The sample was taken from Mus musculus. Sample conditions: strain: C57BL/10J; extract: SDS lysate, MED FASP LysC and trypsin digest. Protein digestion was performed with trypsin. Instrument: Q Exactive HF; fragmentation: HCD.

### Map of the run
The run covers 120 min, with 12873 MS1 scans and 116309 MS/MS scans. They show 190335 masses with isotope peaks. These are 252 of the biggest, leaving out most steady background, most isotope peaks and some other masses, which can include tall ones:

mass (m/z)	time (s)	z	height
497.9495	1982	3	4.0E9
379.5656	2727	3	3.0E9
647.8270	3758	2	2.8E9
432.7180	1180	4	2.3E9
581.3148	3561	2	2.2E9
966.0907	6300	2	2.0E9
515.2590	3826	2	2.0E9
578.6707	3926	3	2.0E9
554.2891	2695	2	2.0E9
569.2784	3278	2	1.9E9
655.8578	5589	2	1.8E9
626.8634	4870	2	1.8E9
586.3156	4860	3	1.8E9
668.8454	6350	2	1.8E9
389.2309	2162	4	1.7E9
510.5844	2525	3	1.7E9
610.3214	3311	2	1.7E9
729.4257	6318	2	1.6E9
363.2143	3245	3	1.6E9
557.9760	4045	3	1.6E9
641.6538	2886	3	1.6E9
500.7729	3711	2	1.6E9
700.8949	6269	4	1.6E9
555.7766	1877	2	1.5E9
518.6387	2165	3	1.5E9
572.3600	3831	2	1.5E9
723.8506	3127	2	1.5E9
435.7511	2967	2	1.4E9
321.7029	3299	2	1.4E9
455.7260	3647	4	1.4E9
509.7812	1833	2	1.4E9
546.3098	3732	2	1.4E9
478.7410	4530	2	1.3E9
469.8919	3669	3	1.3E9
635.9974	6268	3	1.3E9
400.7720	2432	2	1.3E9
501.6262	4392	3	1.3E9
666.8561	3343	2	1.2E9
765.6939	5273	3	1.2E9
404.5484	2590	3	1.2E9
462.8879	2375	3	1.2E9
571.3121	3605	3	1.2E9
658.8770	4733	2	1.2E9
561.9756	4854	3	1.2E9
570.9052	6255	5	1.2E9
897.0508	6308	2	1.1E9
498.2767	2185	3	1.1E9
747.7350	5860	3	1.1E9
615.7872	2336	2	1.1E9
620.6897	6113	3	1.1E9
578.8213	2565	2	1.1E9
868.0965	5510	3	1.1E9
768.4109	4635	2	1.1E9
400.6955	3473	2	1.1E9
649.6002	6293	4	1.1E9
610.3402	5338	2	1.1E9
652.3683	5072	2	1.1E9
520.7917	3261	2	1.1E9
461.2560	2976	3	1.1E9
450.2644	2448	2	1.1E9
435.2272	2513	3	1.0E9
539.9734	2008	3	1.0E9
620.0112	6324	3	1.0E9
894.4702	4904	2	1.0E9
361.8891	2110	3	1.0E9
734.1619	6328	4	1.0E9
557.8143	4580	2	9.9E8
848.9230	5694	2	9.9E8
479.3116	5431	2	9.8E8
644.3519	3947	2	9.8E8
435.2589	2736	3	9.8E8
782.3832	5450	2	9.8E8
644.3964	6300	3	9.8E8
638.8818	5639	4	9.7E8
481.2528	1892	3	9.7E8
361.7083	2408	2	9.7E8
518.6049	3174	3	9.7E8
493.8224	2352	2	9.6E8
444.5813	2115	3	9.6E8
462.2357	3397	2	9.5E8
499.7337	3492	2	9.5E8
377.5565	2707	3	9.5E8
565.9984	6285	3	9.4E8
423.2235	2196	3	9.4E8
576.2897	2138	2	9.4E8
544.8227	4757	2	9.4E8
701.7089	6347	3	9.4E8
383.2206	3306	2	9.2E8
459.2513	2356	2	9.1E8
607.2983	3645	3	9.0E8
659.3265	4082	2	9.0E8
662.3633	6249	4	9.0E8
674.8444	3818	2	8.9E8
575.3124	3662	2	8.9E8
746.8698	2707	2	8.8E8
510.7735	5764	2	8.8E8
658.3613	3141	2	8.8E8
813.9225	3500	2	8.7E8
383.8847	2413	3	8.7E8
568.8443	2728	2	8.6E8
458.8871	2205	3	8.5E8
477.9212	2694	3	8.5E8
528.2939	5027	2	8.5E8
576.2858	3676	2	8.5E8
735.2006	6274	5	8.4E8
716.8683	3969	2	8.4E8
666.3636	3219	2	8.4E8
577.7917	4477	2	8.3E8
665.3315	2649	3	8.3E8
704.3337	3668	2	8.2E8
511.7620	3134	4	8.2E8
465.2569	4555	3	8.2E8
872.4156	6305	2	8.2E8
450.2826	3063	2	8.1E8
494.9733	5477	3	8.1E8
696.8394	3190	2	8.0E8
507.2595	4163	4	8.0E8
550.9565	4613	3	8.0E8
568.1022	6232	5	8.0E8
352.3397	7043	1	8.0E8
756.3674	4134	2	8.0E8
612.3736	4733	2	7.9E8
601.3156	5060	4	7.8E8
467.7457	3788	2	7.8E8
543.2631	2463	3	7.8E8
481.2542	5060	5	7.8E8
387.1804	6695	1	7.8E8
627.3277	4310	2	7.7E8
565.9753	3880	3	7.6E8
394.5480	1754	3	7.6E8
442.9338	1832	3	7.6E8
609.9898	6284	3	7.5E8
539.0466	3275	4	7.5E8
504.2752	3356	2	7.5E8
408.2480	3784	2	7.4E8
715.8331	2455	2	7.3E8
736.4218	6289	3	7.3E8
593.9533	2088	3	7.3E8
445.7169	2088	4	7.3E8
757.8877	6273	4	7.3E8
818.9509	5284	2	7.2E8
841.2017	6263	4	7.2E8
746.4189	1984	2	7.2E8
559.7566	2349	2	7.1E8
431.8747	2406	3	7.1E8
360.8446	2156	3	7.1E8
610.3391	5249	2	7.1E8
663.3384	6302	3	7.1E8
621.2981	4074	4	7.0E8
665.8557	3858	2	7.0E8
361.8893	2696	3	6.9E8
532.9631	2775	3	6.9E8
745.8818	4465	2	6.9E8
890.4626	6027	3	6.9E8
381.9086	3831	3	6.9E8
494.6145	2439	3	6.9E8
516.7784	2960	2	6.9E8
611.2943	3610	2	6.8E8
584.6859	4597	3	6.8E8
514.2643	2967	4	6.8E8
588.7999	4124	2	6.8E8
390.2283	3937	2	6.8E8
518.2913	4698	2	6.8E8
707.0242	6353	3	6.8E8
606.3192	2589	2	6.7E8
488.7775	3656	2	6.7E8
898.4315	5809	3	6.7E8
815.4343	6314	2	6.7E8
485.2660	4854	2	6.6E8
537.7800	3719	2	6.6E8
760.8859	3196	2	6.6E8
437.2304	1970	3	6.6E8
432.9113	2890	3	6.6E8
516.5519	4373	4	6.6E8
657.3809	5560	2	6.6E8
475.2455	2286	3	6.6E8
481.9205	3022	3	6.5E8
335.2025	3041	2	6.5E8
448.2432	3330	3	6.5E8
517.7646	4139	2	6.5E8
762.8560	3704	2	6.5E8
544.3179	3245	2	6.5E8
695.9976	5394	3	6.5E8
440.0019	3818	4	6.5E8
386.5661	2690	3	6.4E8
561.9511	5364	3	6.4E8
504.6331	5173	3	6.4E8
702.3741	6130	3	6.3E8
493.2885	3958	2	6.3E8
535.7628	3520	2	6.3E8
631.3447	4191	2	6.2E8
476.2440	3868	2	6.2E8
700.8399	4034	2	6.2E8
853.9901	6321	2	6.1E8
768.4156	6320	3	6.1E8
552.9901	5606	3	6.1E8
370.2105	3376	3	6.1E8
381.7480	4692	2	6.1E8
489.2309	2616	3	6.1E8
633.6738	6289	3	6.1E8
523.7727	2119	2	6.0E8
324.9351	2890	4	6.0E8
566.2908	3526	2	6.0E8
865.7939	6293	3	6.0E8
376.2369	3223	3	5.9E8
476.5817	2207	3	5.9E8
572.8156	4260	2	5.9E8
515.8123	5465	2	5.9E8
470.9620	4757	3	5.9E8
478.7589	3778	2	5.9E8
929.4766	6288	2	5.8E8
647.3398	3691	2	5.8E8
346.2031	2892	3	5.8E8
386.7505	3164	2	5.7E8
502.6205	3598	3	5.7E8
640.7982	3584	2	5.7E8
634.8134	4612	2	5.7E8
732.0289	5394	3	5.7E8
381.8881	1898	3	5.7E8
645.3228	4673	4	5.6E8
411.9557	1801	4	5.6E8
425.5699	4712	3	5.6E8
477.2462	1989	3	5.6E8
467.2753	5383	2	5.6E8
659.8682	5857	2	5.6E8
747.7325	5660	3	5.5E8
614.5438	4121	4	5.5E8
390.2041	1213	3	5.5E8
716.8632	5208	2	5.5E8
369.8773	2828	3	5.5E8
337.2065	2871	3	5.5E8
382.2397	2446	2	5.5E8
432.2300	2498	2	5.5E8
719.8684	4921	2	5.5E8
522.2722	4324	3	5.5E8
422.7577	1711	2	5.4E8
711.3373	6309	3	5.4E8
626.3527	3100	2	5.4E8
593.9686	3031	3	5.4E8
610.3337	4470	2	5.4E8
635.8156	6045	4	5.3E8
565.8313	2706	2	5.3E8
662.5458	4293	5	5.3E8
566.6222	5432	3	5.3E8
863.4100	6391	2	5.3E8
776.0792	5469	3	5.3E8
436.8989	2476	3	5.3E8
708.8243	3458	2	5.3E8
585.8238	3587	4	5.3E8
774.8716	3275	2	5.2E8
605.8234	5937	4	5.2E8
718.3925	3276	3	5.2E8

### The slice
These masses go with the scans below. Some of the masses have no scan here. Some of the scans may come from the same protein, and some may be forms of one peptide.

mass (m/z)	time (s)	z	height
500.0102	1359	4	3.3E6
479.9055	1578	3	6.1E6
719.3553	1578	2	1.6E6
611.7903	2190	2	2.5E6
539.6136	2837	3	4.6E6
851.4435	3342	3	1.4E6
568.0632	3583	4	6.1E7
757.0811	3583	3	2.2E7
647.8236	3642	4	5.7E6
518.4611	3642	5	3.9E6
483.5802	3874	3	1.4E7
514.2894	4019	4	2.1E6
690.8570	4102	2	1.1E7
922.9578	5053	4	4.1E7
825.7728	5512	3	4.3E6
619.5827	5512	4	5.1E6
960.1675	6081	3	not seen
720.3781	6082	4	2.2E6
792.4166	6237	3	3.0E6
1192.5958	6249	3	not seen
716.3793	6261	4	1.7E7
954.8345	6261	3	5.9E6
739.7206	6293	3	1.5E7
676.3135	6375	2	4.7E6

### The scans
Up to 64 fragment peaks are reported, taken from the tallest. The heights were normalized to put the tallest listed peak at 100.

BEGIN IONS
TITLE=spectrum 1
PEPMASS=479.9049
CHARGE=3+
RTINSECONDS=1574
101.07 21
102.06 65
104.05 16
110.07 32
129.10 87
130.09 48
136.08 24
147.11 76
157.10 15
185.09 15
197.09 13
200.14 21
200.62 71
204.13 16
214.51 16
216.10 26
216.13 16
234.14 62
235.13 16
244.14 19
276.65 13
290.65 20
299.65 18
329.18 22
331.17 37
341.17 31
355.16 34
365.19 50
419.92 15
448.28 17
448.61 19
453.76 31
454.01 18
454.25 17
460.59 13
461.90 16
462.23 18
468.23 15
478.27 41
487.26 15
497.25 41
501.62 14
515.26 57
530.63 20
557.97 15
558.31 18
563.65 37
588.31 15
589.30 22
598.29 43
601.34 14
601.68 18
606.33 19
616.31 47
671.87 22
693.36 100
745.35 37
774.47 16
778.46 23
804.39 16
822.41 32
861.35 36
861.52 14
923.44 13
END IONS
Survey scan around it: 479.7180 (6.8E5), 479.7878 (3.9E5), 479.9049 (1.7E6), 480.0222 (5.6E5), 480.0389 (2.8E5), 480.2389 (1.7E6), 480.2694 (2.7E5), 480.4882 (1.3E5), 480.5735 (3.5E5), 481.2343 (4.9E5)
ID: SRSPSTESQLMSK (very high, 99%)
Annotated peaks: imm. Q 101.07 | imm. E 102.06 | imm. M 104.05 | y1-H2O 129.10 | y1-NH3 130.09 | y1 147.11 | int(SP-CO) 157.10 | int(SP) 185.09 | int(SQ) 216.10 | y2-H2O 216.13 | y2 234.14 | b2 244.14 | b6-H2O++ 299.65 | int(SQL) 329.18 | b3 331.17 | y3 365.19 | y8++ 462.23 | y4 478.27 | a5 487.26 | b5-H2O 497.25 | b5 515.26 | y5-H2O 588.31 | y5-NH3 589.30 | b6-H2O 598.29 | y5 606.33 | b6 616.31 | y6 693.36 | b7 745.35 | y7-H2O 804.39 | y7 822.41 | y8 923.44

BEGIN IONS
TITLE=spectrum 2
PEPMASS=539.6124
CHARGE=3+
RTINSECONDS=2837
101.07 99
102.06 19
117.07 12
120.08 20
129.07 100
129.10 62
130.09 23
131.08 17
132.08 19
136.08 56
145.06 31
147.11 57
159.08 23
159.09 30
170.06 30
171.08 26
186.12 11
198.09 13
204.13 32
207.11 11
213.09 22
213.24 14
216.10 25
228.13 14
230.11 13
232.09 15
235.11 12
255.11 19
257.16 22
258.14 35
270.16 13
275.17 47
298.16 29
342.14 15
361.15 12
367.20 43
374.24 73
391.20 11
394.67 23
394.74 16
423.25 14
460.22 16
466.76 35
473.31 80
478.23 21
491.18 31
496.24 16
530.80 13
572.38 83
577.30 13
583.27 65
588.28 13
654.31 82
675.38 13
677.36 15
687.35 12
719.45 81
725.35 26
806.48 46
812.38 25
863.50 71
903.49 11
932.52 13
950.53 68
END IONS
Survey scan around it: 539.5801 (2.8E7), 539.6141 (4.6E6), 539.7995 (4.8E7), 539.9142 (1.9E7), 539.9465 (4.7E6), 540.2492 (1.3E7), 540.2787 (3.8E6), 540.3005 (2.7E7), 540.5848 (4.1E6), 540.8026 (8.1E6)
ID: AGTGVDNVDLEAATRK (high, 90%)
Annotated peaks: a2 101.07 | imm. E 102.06 | b2 129.07 | y1-H2O 129.10 | y1-NH3 130.09 | y1 147.11 | b3 230.11 | y7++ 394.74 | y6 675.38 | y8 903.49
Likely interfering peptide: WKPDYDSAASEYGK/3 at m/z 539.58, with y2 204.13 | y3 367.20 | y4 496.24 | y5 583.27 | y6 654.31 | y7 725.35 | y8 812.38

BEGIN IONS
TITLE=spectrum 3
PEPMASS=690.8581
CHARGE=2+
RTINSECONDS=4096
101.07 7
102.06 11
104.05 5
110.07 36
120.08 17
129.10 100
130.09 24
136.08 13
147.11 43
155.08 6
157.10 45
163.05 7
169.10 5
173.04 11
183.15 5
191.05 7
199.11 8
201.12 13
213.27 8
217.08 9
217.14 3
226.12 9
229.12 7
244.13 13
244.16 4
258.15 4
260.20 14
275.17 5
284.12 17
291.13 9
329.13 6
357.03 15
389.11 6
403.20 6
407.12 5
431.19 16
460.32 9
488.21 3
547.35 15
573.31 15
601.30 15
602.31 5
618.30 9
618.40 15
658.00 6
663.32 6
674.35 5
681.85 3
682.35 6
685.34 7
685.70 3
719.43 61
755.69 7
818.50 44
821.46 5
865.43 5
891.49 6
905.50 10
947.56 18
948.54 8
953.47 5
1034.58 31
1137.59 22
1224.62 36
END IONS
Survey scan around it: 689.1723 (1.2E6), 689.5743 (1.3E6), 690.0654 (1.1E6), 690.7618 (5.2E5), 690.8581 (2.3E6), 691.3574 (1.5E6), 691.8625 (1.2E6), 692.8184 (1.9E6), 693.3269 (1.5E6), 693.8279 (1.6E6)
ID: GVSCSEVTASSLIK (very high, 99%)
Annotated peaks: imm. E 102.06 | a2 129.10 | y1-NH3 130.09 | y1 147.11 | b2 157.10 | int(SC-CO) 163.05 | int(SC-H2O) 173.04 | int(SC) 191.05 | int(VT) 201.12 | int(SE) 217.08 | b3-H2O 226.12 | int(EV) 229.12 | b3 244.13 | y2 260.20 | b4-H2O 329.13 | int(SCSE) 407.12 | y4 460.32 | y5 547.35 | parent-H2O++ 681.85 | parent-NH3++ 682.35 | y7 719.43 | y8 818.50 | y10 1034.58 | y11 1137.59 | y12 1224.62

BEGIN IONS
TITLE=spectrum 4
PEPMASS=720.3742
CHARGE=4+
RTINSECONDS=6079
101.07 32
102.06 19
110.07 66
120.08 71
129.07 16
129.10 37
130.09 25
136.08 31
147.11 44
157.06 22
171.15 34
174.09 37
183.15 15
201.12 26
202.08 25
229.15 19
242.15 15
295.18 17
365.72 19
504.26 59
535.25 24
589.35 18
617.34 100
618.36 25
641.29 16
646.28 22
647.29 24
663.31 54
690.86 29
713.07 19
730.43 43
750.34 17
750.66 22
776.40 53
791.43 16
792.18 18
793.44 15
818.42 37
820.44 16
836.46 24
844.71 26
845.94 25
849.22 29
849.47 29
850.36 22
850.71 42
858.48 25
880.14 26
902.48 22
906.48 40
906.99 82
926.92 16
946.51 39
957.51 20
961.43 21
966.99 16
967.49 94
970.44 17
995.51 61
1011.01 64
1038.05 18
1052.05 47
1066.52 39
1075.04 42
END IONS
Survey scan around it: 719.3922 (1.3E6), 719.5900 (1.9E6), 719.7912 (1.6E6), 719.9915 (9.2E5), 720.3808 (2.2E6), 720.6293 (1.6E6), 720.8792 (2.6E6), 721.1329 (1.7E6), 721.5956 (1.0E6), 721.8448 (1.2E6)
ID: RVTM[Oxidation]ILQSPSFREELEGLIQEQMK (very high, 99%)
Annotated peaks: imm. Q 101.07 | imm. E 102.06 | b2-NH3++ 120.08 | y1-H2O 129.10 | y1-NH3 130.09 | y1 147.11 | int(VT) 201.12 | int(LQ) 242.15 | b6++ 365.72 | b4 504.26 | y4 535.25 | a5 589.35 | b5 617.34 | y5-NH3 646.28 | y5 663.31 | b6 730.43 | y6 776.40 | b14++ 845.94 | b7 858.48 | b15++ 902.48 | y8 946.51 | b16++ 966.99 | y16++ 967.49 | b17++ 995.51 | y17++ 1011.01 | b18++ 1052.05 | y18-NH3++ 1066.52 | y18++ 1075.04

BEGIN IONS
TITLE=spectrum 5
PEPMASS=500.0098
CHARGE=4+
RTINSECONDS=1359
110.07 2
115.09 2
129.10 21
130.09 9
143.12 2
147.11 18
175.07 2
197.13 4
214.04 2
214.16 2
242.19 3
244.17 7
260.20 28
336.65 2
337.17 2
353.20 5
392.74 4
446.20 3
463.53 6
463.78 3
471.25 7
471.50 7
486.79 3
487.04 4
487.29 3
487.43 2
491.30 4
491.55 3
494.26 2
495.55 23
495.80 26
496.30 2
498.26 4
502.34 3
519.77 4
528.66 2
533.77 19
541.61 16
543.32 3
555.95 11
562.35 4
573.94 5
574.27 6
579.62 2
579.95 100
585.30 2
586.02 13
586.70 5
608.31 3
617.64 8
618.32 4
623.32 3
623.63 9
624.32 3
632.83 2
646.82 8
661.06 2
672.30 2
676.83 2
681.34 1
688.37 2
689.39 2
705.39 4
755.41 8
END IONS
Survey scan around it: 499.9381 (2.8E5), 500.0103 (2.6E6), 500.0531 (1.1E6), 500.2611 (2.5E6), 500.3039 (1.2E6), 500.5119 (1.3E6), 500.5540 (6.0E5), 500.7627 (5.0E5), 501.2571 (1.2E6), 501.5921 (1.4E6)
ID: DSGTRRPPGAAPESSRDLK (high, 90%)
Annotated peaks: y1-H2O 129.10 | y1-NH3 130.09 | y1 147.11 | a2 175.07 | y2-H2O 242.19 | y2 260.20 | b6++ 337.17 | y6++ 353.20 | int(SSRD) 446.20 | y18++++ 471.25 | y18++++ M+1 471.50 | b10++ 498.26 | b11++ 533.77 | b16+++ 541.61 | b17+++ 579.95 | b18+++ 617.64 | b13++ 646.82 | int(PESSRD) 672.30 | y6-NH3 688.37 | y6 705.39

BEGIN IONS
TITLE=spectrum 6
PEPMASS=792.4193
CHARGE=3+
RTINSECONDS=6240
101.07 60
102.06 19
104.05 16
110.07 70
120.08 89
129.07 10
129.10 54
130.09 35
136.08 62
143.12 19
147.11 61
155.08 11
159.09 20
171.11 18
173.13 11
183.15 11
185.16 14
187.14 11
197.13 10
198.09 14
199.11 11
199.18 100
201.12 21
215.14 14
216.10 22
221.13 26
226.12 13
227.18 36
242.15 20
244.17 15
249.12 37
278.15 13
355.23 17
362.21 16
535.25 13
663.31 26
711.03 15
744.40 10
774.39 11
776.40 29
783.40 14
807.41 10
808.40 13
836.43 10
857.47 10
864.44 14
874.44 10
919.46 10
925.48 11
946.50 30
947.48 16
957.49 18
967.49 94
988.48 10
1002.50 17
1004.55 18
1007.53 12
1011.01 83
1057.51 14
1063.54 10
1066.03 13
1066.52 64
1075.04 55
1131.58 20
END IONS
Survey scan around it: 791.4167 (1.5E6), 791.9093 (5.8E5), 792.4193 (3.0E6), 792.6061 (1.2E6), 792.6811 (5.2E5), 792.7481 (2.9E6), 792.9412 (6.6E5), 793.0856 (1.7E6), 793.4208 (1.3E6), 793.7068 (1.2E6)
Compared with scan 4, this peptide measures about 503.23 Da lighter. The peaks in common include that scan's y1, y4, y5, y6, y8, y16++, y17++ and y18++.
ID: ILQSPSFREELEGLIQEQMK (very high, 99%)
Annotated peaks: imm. Q 101.07 | imm. E 102.06 | imm. M 104.05 | imm. F 120.08 | y1-H2O 129.10 | y1-NH3 130.09 | int(GL-CO) 143.12 | y1 147.11 | int(GL) 171.11 | int(QS-H2O) 198.09 | a2 199.18 | int(QS) 216.10 | b2 227.18 | int(LQ) 242.15 | y2 278.15 | b3 355.23 | y4 535.25 | y5 663.31 | y6 776.40 | y8 946.50 | y16++ 967.49 | y17++ 1011.01 | y18-H2O++ 1066.03 | y18-NH3++ 1066.52 | y18++ 1075.04 | y19++ 1131.58

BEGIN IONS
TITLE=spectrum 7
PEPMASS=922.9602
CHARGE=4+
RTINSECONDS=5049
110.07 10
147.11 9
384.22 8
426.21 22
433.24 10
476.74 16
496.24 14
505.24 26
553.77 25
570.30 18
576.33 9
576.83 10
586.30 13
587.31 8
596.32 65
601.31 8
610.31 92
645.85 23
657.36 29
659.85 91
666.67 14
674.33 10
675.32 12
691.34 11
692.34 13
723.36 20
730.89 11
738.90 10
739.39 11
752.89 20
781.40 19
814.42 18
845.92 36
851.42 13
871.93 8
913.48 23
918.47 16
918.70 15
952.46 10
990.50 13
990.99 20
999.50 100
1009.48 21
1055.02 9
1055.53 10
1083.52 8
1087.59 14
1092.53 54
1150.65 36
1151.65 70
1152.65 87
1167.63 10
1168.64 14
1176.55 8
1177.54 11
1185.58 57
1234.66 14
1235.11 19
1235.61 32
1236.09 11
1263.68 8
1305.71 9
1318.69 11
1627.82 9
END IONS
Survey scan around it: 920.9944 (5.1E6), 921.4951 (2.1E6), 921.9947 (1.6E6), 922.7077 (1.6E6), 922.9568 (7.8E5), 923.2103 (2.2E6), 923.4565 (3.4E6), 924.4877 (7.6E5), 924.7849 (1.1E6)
ID: unassigned

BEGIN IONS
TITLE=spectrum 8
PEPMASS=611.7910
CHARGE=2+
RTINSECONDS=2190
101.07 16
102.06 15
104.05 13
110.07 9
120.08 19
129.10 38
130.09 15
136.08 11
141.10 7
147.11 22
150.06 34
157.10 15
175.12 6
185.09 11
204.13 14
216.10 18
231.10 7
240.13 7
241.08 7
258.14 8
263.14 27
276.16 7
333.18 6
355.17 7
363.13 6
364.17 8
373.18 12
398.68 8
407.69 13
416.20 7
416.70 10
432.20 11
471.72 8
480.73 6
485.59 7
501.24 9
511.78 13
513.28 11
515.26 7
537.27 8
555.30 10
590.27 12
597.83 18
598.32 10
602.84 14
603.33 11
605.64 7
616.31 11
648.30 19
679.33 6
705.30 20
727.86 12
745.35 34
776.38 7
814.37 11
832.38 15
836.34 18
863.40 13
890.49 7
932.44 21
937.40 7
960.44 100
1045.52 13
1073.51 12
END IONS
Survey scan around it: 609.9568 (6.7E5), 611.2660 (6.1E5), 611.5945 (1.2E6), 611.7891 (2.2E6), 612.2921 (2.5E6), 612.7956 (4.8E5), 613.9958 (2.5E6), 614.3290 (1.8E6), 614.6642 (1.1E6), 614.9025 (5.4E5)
Compared with scan 1, this peptide measures about 215.13 Da lighter. Recurring here: scan 1's b5, b6 and b7. Shifted by that mass: scan 1's y3 to 150.06 (y1 here), y4 to 263.14 (y2 here).
ID: SRSPSTESQLM (very high, 99%)
Annotated peaks: imm. Q 101.07 | imm. E 102.06 | imm. M 104.05 | y1 150.06 | y2 263.14 | b7-H2O++ 364.17 | b7++ 373.18 | b8-H2O++ 407.69 | b8++ 416.70 | b9-H2O++ 471.72 | b9++ 480.73 | b5 515.26 | b10++ 537.27 | b6 616.31 | b7 745.35 | b8-H2O 814.37 | b8 832.38 | a9 932.44 | b9 960.44 | b10 1073.51

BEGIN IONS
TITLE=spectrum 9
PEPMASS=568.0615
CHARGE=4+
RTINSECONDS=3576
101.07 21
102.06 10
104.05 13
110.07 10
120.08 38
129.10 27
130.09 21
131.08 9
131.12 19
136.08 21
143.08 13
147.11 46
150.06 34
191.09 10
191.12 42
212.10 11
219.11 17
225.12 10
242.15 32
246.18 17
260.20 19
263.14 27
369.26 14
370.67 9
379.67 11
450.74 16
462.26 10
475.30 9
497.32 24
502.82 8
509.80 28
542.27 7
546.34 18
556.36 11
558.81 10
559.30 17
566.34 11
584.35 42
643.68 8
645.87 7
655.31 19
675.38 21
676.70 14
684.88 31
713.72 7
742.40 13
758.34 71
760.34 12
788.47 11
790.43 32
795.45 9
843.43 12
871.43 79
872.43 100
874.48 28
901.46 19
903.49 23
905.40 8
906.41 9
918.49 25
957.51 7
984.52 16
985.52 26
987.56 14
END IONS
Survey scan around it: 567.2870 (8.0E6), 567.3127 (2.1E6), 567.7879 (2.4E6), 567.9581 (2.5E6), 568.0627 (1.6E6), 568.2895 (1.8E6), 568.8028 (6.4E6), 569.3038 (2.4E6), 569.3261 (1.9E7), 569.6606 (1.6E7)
Against scan 2, this peptide measures about 652.40 Da heavier. Recurring here: that scan's y1, y6 and y8.
ID: LQVVGRAGTGVDNVDLEAATRK (high, 90%)
Annotated peaks: imm. Q 101.07 | imm. E 102.06 | y1-H2O 129.10 | y1-NH3 130.09 | y1 147.11 | b2-NH3 225.12 | b2 242.15 | y4 475.30 | y5 546.34 | y19+++ 643.68 | y6 675.38 | y20+++ 676.70 | y7 788.47 | y8 903.49

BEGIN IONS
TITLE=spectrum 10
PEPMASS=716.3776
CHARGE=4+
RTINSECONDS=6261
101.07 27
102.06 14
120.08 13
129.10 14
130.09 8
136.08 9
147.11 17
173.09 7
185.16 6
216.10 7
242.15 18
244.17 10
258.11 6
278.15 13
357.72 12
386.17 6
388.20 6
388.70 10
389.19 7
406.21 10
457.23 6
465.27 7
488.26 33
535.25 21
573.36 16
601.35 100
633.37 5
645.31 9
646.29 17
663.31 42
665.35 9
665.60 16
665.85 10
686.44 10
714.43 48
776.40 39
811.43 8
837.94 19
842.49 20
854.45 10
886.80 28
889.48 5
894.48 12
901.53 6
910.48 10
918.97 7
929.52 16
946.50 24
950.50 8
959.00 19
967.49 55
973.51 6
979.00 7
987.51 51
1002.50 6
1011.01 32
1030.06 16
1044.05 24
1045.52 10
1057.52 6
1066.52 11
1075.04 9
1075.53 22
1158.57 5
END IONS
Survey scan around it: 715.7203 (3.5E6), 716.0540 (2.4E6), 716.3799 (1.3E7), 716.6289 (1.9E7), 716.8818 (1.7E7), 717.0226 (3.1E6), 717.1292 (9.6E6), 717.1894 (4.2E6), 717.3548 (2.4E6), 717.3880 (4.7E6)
Compared with scan 4, the neutral mass is about 15.99 Da lighter. The peaks in common include scan 4's y1, y4, y5, y6, y8, y16++, y17++ and y18++. Shifted by that mass, divided by the ion's charge: that scan's b4 to 488.26, b5 to 601.35, b6 to 714.43, b6++ to 357.72, b7 to 842.49.
ID: RVTMILQSPSFREELEGLIQEQMK (very high, 99%)
Annotated peaks: imm. Q 101.07 | imm. E 102.06 | b2-NH3++ 120.08 | y1-H2O 129.10 | y1-NH3 130.09 | y1 147.11 | int(QS) 216.10 | int(LQ) 242.15 | int(QE) 258.11 | y2 278.15 | b6++ 357.72 | int(QEQ) 386.17 | y3-H2O 388.20 | y6++ 388.70 | y3-NH3 389.19 | y3 406.21 | b8++ 465.27 | b4 488.26 | y4 535.25 | a5 573.36 | b5 601.35 | y5-H2O 645.31 | y5-NH3 646.29 | y5 663.31 | a6 686.44 | b6 714.43 | y6 776.40 | b14++ 837.94 | b7 842.49 | y7 889.48 | b15++ 894.48 | a8 901.53 | y15++ 918.97 | b8 929.52 | y8 946.50 | b16++ 959.00 | y16++ 967.49 | b17-NH3++ 979.00 | b17++ 987.51 | y17-NH3++ 1002.50 | y17++ 1011.01 | b18++ 1044.05 | y18-NH3++ 1066.52 | y18++ 1075.04 | y18++ M+1 1075.53

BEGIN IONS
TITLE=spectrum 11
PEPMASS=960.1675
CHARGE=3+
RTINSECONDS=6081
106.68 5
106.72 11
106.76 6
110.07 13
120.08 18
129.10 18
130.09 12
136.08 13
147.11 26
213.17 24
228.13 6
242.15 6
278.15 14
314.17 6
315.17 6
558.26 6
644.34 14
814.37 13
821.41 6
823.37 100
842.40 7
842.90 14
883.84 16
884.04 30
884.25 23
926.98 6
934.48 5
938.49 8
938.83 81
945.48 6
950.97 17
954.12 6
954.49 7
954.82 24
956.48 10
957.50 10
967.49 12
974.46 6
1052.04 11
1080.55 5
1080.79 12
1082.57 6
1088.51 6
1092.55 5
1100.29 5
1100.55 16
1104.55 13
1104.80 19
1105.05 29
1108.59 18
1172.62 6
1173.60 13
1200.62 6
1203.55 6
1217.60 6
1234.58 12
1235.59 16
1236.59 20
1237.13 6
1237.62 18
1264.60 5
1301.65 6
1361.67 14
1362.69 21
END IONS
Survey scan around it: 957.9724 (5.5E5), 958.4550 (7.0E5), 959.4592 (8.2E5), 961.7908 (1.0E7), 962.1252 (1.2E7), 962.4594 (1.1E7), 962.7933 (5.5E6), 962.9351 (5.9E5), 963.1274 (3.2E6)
The same neutral mass as scan 4, at another charge and at about the same time. The peaks in common include that scan's b18++, y1 and y16++.
ID: RVTM[Oxidation]ILQSPSFREELEGLIQEQMK (high, 90%)
Annotated peaks: imm. F 120.08 | y1-H2O 129.10 | y1-NH3 130.09 | y1 147.11 | y2 278.15 | parent-CH4SO+++ 938.83 | parent-NH3+++ 954.49 | y16++ 967.49 | b18++ 1052.04 | b19++ 1108.59 | b20++ 1172.62 | b21++ 1237.13 | b21++ M+1 1237.62 | y23++ 1361.67

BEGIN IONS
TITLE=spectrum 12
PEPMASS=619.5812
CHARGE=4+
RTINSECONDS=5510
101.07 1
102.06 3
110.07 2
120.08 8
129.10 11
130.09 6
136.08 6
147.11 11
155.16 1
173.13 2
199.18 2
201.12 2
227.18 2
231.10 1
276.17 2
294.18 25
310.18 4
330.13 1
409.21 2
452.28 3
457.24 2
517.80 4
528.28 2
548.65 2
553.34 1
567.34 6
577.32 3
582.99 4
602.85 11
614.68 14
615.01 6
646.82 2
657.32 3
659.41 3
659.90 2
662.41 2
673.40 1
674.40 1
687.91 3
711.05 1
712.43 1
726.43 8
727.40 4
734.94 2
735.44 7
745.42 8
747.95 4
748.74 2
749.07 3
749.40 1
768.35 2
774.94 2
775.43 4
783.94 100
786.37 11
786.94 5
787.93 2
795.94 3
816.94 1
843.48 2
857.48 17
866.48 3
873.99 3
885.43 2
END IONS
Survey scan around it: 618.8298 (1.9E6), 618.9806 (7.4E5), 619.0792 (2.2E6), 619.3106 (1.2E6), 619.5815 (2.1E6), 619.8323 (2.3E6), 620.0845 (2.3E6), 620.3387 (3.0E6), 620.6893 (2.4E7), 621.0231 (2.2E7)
ID: ILVLRNHGMVALGDTVEEAFYK (very high, 99%)
Annotated peaks: imm. E 102.06 | imm. H 110.07 | imm. F 120.08 | y1-H2O 129.10 | y1-NH3 130.09 | imm. Y 136.08 | y1 147.11 | a2 199.18 | b2 227.18 | y2 310.18 | int(EEA) 330.13 | b8++ 452.28 | y3 457.24 | b9++ 517.80 | y4 528.28 | b10++ 567.34 | b11++ 602.85 | y5 657.32 | b13++ 687.91 | b14++ 745.42 | y6-H2O 768.35 | y6 786.37 | b15-H2O++ 786.94 | b15++ 795.94 | y7 885.43

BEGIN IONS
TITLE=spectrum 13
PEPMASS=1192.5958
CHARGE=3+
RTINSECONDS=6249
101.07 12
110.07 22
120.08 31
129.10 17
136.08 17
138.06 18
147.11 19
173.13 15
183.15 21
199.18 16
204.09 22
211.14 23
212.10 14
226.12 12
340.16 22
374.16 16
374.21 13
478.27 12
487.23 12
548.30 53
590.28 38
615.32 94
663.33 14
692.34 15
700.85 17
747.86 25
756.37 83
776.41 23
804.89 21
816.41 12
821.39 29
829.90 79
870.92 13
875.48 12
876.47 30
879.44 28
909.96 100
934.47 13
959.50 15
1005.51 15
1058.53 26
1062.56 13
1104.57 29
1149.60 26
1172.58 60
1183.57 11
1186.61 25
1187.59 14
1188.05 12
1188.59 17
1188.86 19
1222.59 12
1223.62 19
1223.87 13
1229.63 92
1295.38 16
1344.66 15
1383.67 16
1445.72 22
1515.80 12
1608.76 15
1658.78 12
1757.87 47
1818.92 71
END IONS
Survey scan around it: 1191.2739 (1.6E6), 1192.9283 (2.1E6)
ID: SSSGMPIRIENPNQFVPLYTDPQEVLDMRNK (very high, 99%)
Annotated peaks: imm. Q 101.07 | imm. F 120.08 | y1-H2O 129.10 | imm. Y 136.08 | y1 147.11 | int(PI-CO) 183.15 | int(PI) 211.14 | int(NP) 212.10 | int(PQ) 226.12 | int(PNQ) 340.16 | int(PNQF) 487.23 | y4 548.30 | int(PLYTD) 590.28 | y10++ 615.32 | y5 663.33 | b13++ 692.34 | b14-NH3++ 747.86 | b14++ 756.37 | y6 776.41 | y13++ 804.89 | b8 816.41 | b15-NH3++ 821.39 | b15++ 829.90 | b16-NH3++ 870.92 | y7 875.48 | b16++ 879.44 | y15++ 909.96 | y16++ 959.50 | b10 1058.53 | b11 1172.58 | b22++ 1222.59 | y10 1229.63 | y11 1344.66 | b13 1383.67 | y12 1445.72 | y13 1608.76 | b15 1658.78 | b16 1757.87 | y15 1818.92

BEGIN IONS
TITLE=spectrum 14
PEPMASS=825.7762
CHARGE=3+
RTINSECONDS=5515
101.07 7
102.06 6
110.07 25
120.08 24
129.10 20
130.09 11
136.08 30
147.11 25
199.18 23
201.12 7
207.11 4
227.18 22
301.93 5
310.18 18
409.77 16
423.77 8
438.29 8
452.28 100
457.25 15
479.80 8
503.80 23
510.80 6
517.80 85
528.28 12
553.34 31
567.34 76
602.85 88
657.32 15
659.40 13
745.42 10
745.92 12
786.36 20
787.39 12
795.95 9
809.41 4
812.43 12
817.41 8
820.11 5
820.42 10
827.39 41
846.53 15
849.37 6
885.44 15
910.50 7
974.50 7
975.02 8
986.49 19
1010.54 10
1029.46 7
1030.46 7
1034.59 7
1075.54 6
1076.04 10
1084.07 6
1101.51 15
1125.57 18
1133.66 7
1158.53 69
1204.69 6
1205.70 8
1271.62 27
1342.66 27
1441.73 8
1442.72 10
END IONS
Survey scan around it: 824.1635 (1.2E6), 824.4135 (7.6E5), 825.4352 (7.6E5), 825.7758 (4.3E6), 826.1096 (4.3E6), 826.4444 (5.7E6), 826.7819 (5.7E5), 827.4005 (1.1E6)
Same neutral mass as scan 12, in a different charge state and at about the same time. The peaks in common include that scan's b15++, y1, y2, y3, y4, y5, y6 and y7.
ID: ILVLRNHGMVALGDTVEEAFYK (very high, 99%)
Annotated peaks: imm. E 102.06 | imm. H 110.07 | imm. F 120.08 | y1-H2O 129.10 | y1-NH3 130.09 | imm. Y 136.08 | y1 147.11 | a2 199.18 | int(TV) 201.12 | b2 227.18 | y2 310.18 | b7++ 423.77 | b8++ 452.28 | y3 457.25 | b9++ 517.80 | y4 528.28 | b10++ 567.34 | b11++ 602.85 | y5 657.32 | b12++ 659.40 | b14++ 745.42 | b14++ M+1 745.92 | y6 786.36 | b15++ 795.95 | parent-NH3+++ 820.11 | b7 846.53 | y7 885.44 | y8 986.49 | b9 1034.59 | y19++ 1075.54 | y19++ M+1 1076.04 | y9 1101.51 | b10 1133.66 | y10 1158.53 | b11 1204.69 | b11 M+1 1205.70 | y11 1271.62 | y12 1342.66 | y13 1441.73

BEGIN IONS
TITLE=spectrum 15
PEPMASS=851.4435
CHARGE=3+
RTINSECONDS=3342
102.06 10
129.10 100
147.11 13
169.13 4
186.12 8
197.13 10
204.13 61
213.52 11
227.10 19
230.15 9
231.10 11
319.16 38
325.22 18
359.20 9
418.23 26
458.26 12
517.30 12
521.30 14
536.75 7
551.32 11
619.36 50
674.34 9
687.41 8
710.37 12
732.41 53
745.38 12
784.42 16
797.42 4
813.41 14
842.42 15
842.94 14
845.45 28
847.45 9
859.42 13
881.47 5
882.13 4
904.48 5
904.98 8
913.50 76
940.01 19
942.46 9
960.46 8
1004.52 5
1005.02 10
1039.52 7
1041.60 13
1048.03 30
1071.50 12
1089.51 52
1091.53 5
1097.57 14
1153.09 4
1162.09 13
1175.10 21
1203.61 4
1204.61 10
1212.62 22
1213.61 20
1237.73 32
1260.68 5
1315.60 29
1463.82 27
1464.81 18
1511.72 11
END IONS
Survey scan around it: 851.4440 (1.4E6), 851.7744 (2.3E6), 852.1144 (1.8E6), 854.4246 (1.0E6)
ID: KTEVSEANTEPEPVKPEGLVVN[Deamidated]GK (very high, 99%)
Annotated peaks: imm. E 102.06 | y1-H2O 129.10 | y1 147.11 | int(PV-CO) 169.13 | y2-H2O 186.12 | int(PV) 197.13 | y2 204.13 | int(EP) 227.10 | b2 230.15 | int(TE) 231.10 | y3 319.16 | int(PVK) 325.22 | b3 359.20 | y4 418.23 | b4 458.26 | y5 517.30 | y10++ 521.30 | b10-NH3++ 536.75 | int(PEPVK) 551.32 | y12++ 619.36 | b6 674.34 | y7 687.41 | y14++ 732.41 | b7 745.38 | parent-H2O+++ 845.45 | y16++ 847.45 | b8 859.42 | y17++ 904.48 | y9 913.50 | y18++ 940.01 | b9-H2O 942.46 | b9 960.46 | y19++ 1004.52 | y19++ M+1 1005.02 | y20-NH3++ 1039.52 | y10 1041.60 | y20++ 1048.03 | b10-H2O 1071.50 | b10 1089.51 | y21++ 1097.57 | y22-H2O++ 1153.09 | y22++ 1162.09 | b22++ 1175.10 | b23++ 1203.61 | y23++ 1212.62 | y12 1237.73 | b12 1315.60 | y14 1463.82 | b14 1511.72

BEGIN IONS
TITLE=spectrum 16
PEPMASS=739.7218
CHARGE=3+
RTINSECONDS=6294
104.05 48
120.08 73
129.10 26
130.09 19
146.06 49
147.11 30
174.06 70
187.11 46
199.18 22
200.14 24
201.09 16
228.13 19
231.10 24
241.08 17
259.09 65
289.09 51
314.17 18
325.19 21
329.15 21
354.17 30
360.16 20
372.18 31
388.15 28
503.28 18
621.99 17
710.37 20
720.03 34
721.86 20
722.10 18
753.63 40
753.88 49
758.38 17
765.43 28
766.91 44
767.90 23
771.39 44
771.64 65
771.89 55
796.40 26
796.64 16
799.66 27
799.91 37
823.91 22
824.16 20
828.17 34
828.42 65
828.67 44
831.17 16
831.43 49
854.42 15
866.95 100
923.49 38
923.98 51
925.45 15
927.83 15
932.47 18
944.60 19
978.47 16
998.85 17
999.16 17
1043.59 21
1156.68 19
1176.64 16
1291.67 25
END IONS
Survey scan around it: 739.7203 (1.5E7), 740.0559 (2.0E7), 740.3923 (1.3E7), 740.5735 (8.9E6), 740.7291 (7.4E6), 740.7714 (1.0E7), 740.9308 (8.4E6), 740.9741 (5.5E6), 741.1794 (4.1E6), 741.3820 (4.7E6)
ID: EELIAELQDCEGLIVRSATK (very high, 99%)
Annotated peaks: y1-H2O 129.10 | y1-NH3 130.09 | y1 147.11 | a2 231.10 | b2-H2O 241.08 | b2 259.09 | int(IAE) 314.17 | b3-H2O 354.17 | b3 372.18 | y13++ 710.37 | y14++ 766.91 | y15++ 831.43 | y16++ 866.95 | y17++ 923.49 | y11 1176.64 | y12 1291.67

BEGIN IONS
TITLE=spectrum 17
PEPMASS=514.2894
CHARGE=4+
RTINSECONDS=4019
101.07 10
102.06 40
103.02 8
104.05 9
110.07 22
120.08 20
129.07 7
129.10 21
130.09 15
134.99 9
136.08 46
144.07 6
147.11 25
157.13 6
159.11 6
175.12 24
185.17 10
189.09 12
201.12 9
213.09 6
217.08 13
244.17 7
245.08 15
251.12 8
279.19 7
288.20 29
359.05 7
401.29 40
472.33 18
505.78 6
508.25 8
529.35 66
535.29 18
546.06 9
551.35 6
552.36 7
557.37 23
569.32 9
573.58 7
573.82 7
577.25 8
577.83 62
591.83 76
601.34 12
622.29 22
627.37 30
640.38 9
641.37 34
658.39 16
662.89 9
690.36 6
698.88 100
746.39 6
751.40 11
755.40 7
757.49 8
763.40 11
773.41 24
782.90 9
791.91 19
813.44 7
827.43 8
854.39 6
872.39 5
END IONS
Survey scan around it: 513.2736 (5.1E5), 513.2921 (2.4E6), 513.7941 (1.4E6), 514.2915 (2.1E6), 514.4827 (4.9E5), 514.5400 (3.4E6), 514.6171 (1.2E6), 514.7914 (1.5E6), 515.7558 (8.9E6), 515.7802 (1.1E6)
ID: GVRVVNCARGGIVDEGALLR (high, 90%)
Annotated peaks: int(GA-CO) 101.07 | imm. E 102.06 | int(GA) 129.07 | a2 129.10 | y1 175.12 | int(DE-CO) 217.08 | int(DE) 245.08 | y2 288.20 | y3 401.29 | y4 472.33 | y5 529.35 | b11++ 535.29 | b12++ 591.83 | y6-H2O 640.38 | b13++ 641.37 | y6 658.39 | b14-NH3++ 690.36 | b14++ 698.88 | y7-H2O 755.40 | b15++ 763.40 | y7 773.41 | b16-H2O++ 782.90 | b16++ 791.91 | b17++ 827.43

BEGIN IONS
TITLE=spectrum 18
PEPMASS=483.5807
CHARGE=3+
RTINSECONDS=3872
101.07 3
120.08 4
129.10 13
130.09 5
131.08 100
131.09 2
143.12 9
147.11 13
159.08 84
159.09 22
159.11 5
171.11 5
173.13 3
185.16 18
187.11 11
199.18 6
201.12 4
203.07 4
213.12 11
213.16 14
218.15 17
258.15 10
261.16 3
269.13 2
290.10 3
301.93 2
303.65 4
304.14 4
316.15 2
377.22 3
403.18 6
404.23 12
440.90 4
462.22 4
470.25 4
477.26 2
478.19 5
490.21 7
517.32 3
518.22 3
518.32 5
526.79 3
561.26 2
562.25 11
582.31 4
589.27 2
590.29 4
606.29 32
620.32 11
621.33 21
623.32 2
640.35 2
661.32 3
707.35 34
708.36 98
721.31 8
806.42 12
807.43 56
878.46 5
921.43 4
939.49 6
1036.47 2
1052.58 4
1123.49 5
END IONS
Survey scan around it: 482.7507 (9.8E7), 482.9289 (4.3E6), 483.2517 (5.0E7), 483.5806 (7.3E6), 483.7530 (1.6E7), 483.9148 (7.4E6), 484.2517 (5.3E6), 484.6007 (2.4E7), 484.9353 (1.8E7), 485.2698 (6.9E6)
ID: VLISDSLDPCCRK (very high, 99%)
Annotated peaks: y1-H2O 129.10 | y1-NH3 130.09 | y1 147.11 | a2 185.16 | b2 213.16 | y5++ 303.65 | y10++ 562.25 | y5 606.29 | y6 721.31 | y8 921.43 | y10 1123.49
Likely interfering peptide: SAVSCLWAK/2 at m/z 482.75, with b2 159.08 | y2 218.15 | b3 258.15 | y3 404.23 | y4 517.32 | y5 620.32 | y6 707.35 | y7 806.42

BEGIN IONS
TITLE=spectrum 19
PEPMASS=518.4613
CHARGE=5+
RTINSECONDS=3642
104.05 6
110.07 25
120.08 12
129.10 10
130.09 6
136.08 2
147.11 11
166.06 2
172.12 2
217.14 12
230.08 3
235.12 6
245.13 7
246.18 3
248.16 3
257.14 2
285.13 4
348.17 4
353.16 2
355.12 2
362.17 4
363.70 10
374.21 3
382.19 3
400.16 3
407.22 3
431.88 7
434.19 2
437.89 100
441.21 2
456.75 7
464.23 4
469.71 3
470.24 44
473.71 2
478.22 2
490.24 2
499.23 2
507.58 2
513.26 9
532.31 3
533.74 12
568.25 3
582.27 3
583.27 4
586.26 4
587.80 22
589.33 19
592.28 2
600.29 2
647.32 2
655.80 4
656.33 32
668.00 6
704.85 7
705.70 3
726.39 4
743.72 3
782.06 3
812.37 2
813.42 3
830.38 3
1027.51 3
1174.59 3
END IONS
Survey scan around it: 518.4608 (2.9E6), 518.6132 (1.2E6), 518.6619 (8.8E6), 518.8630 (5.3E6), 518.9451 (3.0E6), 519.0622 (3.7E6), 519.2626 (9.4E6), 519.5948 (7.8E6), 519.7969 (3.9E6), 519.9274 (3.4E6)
ID: MLDNLGYRTGYTYRHPFVQEK (high, 90%)
Annotated peaks: imm. M 104.05 | imm. H 110.07 | imm. F 120.08 | y1-H2O 129.10 | y1-NH3 130.09 | imm. Y 136.08 | y1 147.11 | a2 217.14 | b2 245.13 | y6++ 374.21 | int(HPF) 382.19 | y16+++ 668.00 | y17+++ 705.70 | y18+++ 743.72 | y19+++ 782.06 | y13++ 813.42

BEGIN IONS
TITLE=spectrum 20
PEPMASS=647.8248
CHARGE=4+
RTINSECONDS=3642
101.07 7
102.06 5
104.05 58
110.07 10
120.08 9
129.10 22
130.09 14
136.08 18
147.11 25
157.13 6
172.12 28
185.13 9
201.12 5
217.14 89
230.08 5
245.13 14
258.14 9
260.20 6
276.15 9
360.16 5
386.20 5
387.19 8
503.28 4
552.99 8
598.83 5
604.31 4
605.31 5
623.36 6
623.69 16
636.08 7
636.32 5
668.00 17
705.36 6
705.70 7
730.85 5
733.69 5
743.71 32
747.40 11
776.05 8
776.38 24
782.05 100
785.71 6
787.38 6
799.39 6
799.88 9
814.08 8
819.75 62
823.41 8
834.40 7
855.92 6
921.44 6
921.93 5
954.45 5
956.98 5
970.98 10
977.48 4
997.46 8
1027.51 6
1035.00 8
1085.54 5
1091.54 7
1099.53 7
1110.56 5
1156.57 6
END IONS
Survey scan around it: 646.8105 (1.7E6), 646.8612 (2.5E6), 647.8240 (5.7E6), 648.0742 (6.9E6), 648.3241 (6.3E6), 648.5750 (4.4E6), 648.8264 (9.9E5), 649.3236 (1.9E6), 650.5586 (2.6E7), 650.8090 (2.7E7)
Same neutral mass as scan 19, at another charge and at about the same time. The peaks in common include that scan's b2, y1, y16+++, y17+++, y18+++ and y19+++.
ID: MLDNLGYRTGYTYRHPFVQEK (high, 90%)
Annotated peaks: imm. Q 101.07 | imm. E 102.06 | imm. M 104.05 | imm. H 110.07 | imm. F 120.08 | y1-H2O 129.10 | y1-NH3 130.09 | imm. Y 136.08 | y1 147.11 | a2 217.14 | int(DN) 230.08 | b2 245.13 | y2-H2O 258.14 | y2 276.15 | b3 360.16 | y3-H2O 386.20 | y3-NH3 387.19 | y4 503.28 | y16+++ 668.00 | y17+++ 705.70 | y18+++ 743.71 | y6 747.40 | y19+++ 782.05 | y20+++ 819.75 | b15++ 921.44 | b17-NH3++ 1035.00

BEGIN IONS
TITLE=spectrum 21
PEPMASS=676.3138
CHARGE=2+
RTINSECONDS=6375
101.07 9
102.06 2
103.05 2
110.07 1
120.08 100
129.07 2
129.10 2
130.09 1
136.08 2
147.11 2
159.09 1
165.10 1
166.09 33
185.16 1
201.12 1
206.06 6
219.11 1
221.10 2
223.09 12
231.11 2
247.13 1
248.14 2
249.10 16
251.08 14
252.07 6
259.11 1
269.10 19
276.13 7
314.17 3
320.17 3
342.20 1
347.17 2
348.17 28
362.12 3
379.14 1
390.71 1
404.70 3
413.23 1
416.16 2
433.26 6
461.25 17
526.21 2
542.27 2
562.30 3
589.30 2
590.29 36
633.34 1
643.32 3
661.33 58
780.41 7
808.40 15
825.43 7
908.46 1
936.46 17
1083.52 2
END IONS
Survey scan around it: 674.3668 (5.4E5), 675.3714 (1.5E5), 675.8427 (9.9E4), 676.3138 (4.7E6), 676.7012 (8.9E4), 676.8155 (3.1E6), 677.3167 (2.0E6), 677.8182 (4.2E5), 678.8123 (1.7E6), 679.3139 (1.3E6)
ID: [Gln->pyro-Glu]-QHVLEAFQFCF (very high, 99%)
Annotated peaks: imm. Q 101.07 | imm. E 102.06 | imm. H 110.07 | imm. F 120.08 | y1 166.09 | int(AF) 219.11 | a2 221.10 | int(FQ-CO) 248.14 | b2 249.10 | y2-H2O 251.08 | y2 269.10 | int(FQ) 276.13 | int(LEA) 314.17 | a3 320.17 | int(VLE) 342.20 | int(AFQ) 347.17 | b3 348.17 | int(QFC) 379.14 | b7++ 404.70 | y3 416.16 | a4 433.26 | b4 461.25 | y4-H2O 526.21 | b9++ 542.27 | a5 562.30 | b5 590.29 | a6 633.34 | b6-H2O 643.32 | b6 661.33 | a7 780.41 | b7 808.40 | a8 908.46 | b8 936.46 | b9 1083.52

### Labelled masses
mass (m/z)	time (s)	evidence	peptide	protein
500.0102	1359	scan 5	DSGTRRPPGAAPESSRDLK	D17h6s53e
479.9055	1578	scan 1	SRSPSTESQLMSK	Add2
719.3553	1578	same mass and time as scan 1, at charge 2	SRSPSTESQLMSK	Add2
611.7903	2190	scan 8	SRSPSTESQLM	Add2
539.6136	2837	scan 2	AGTGVDNVDLEAATRK	Phgdh
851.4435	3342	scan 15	KTEVSEANTEPEPVKPEGLVVN[Deamidated]GK	Add2
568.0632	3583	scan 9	LQVVGRAGTGVDNVDLEAATRK	Phgdh
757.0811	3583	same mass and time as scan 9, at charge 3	LQVVGRAGTGVDNVDLEAATRK	Phgdh
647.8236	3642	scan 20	MLDNLGYRTGYTYRHPFVQEK	Add2
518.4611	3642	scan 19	MLDNLGYRTGYTYRHPFVQEK	Add2
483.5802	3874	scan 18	VLISDSLDPCCRK	Phgdh
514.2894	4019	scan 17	GVRVVNCARGGIVDEGALLR	Phgdh
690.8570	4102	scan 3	GVSCSEVTASSLIK	Add2
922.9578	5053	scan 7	no label	-
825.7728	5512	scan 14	ILVLRNHGMVALGDTVEEAFYK	Add2
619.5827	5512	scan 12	ILVLRNHGMVALGDTVEEAFYK	Add2
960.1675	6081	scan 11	RVTM[Oxidation]ILQSPSFREELEGLIQEQMK	Add2
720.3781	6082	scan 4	RVTM[Oxidation]ILQSPSFREELEGLIQEQMK	Add2
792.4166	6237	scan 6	ILQSPSFREELEGLIQEQMK	Add2
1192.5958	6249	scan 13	SSSGMPIRIENPNQFVPLYTDPQEVLDMRNK	Add2
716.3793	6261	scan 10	RVTMILQSPSFREELEGLIQEQMK	Add2
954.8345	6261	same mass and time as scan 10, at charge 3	RVTMILQSPSFREELEGLIQEQMK	Add2
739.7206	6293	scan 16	EELIAELQDCEGLIVRSATK	Phgdh
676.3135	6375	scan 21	[Gln->pyro-Glu]-QHVLEAFQFCF	Phgdh

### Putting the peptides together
- Scans 1, 3, 4, 6, 8, 10, 11, 12, 13, 14, 15, 19 and 20: 9 peptides of Beta-adducin (Add2, Q9QYB8). These scans cover residues 53-76, 174-187, 284-305, 371-391, 471-501, 528-540 and 628-651 of its 725 residues.
- Scans 2, 9, 16, 17, 18 and 21: 6 peptides of D-3-phosphoglycerate dehydrogenase (Phgdh, Q61753). These scans cover residues 9-21, 39-58, 70-91, 228-247 and 523-533 of its 533 residues.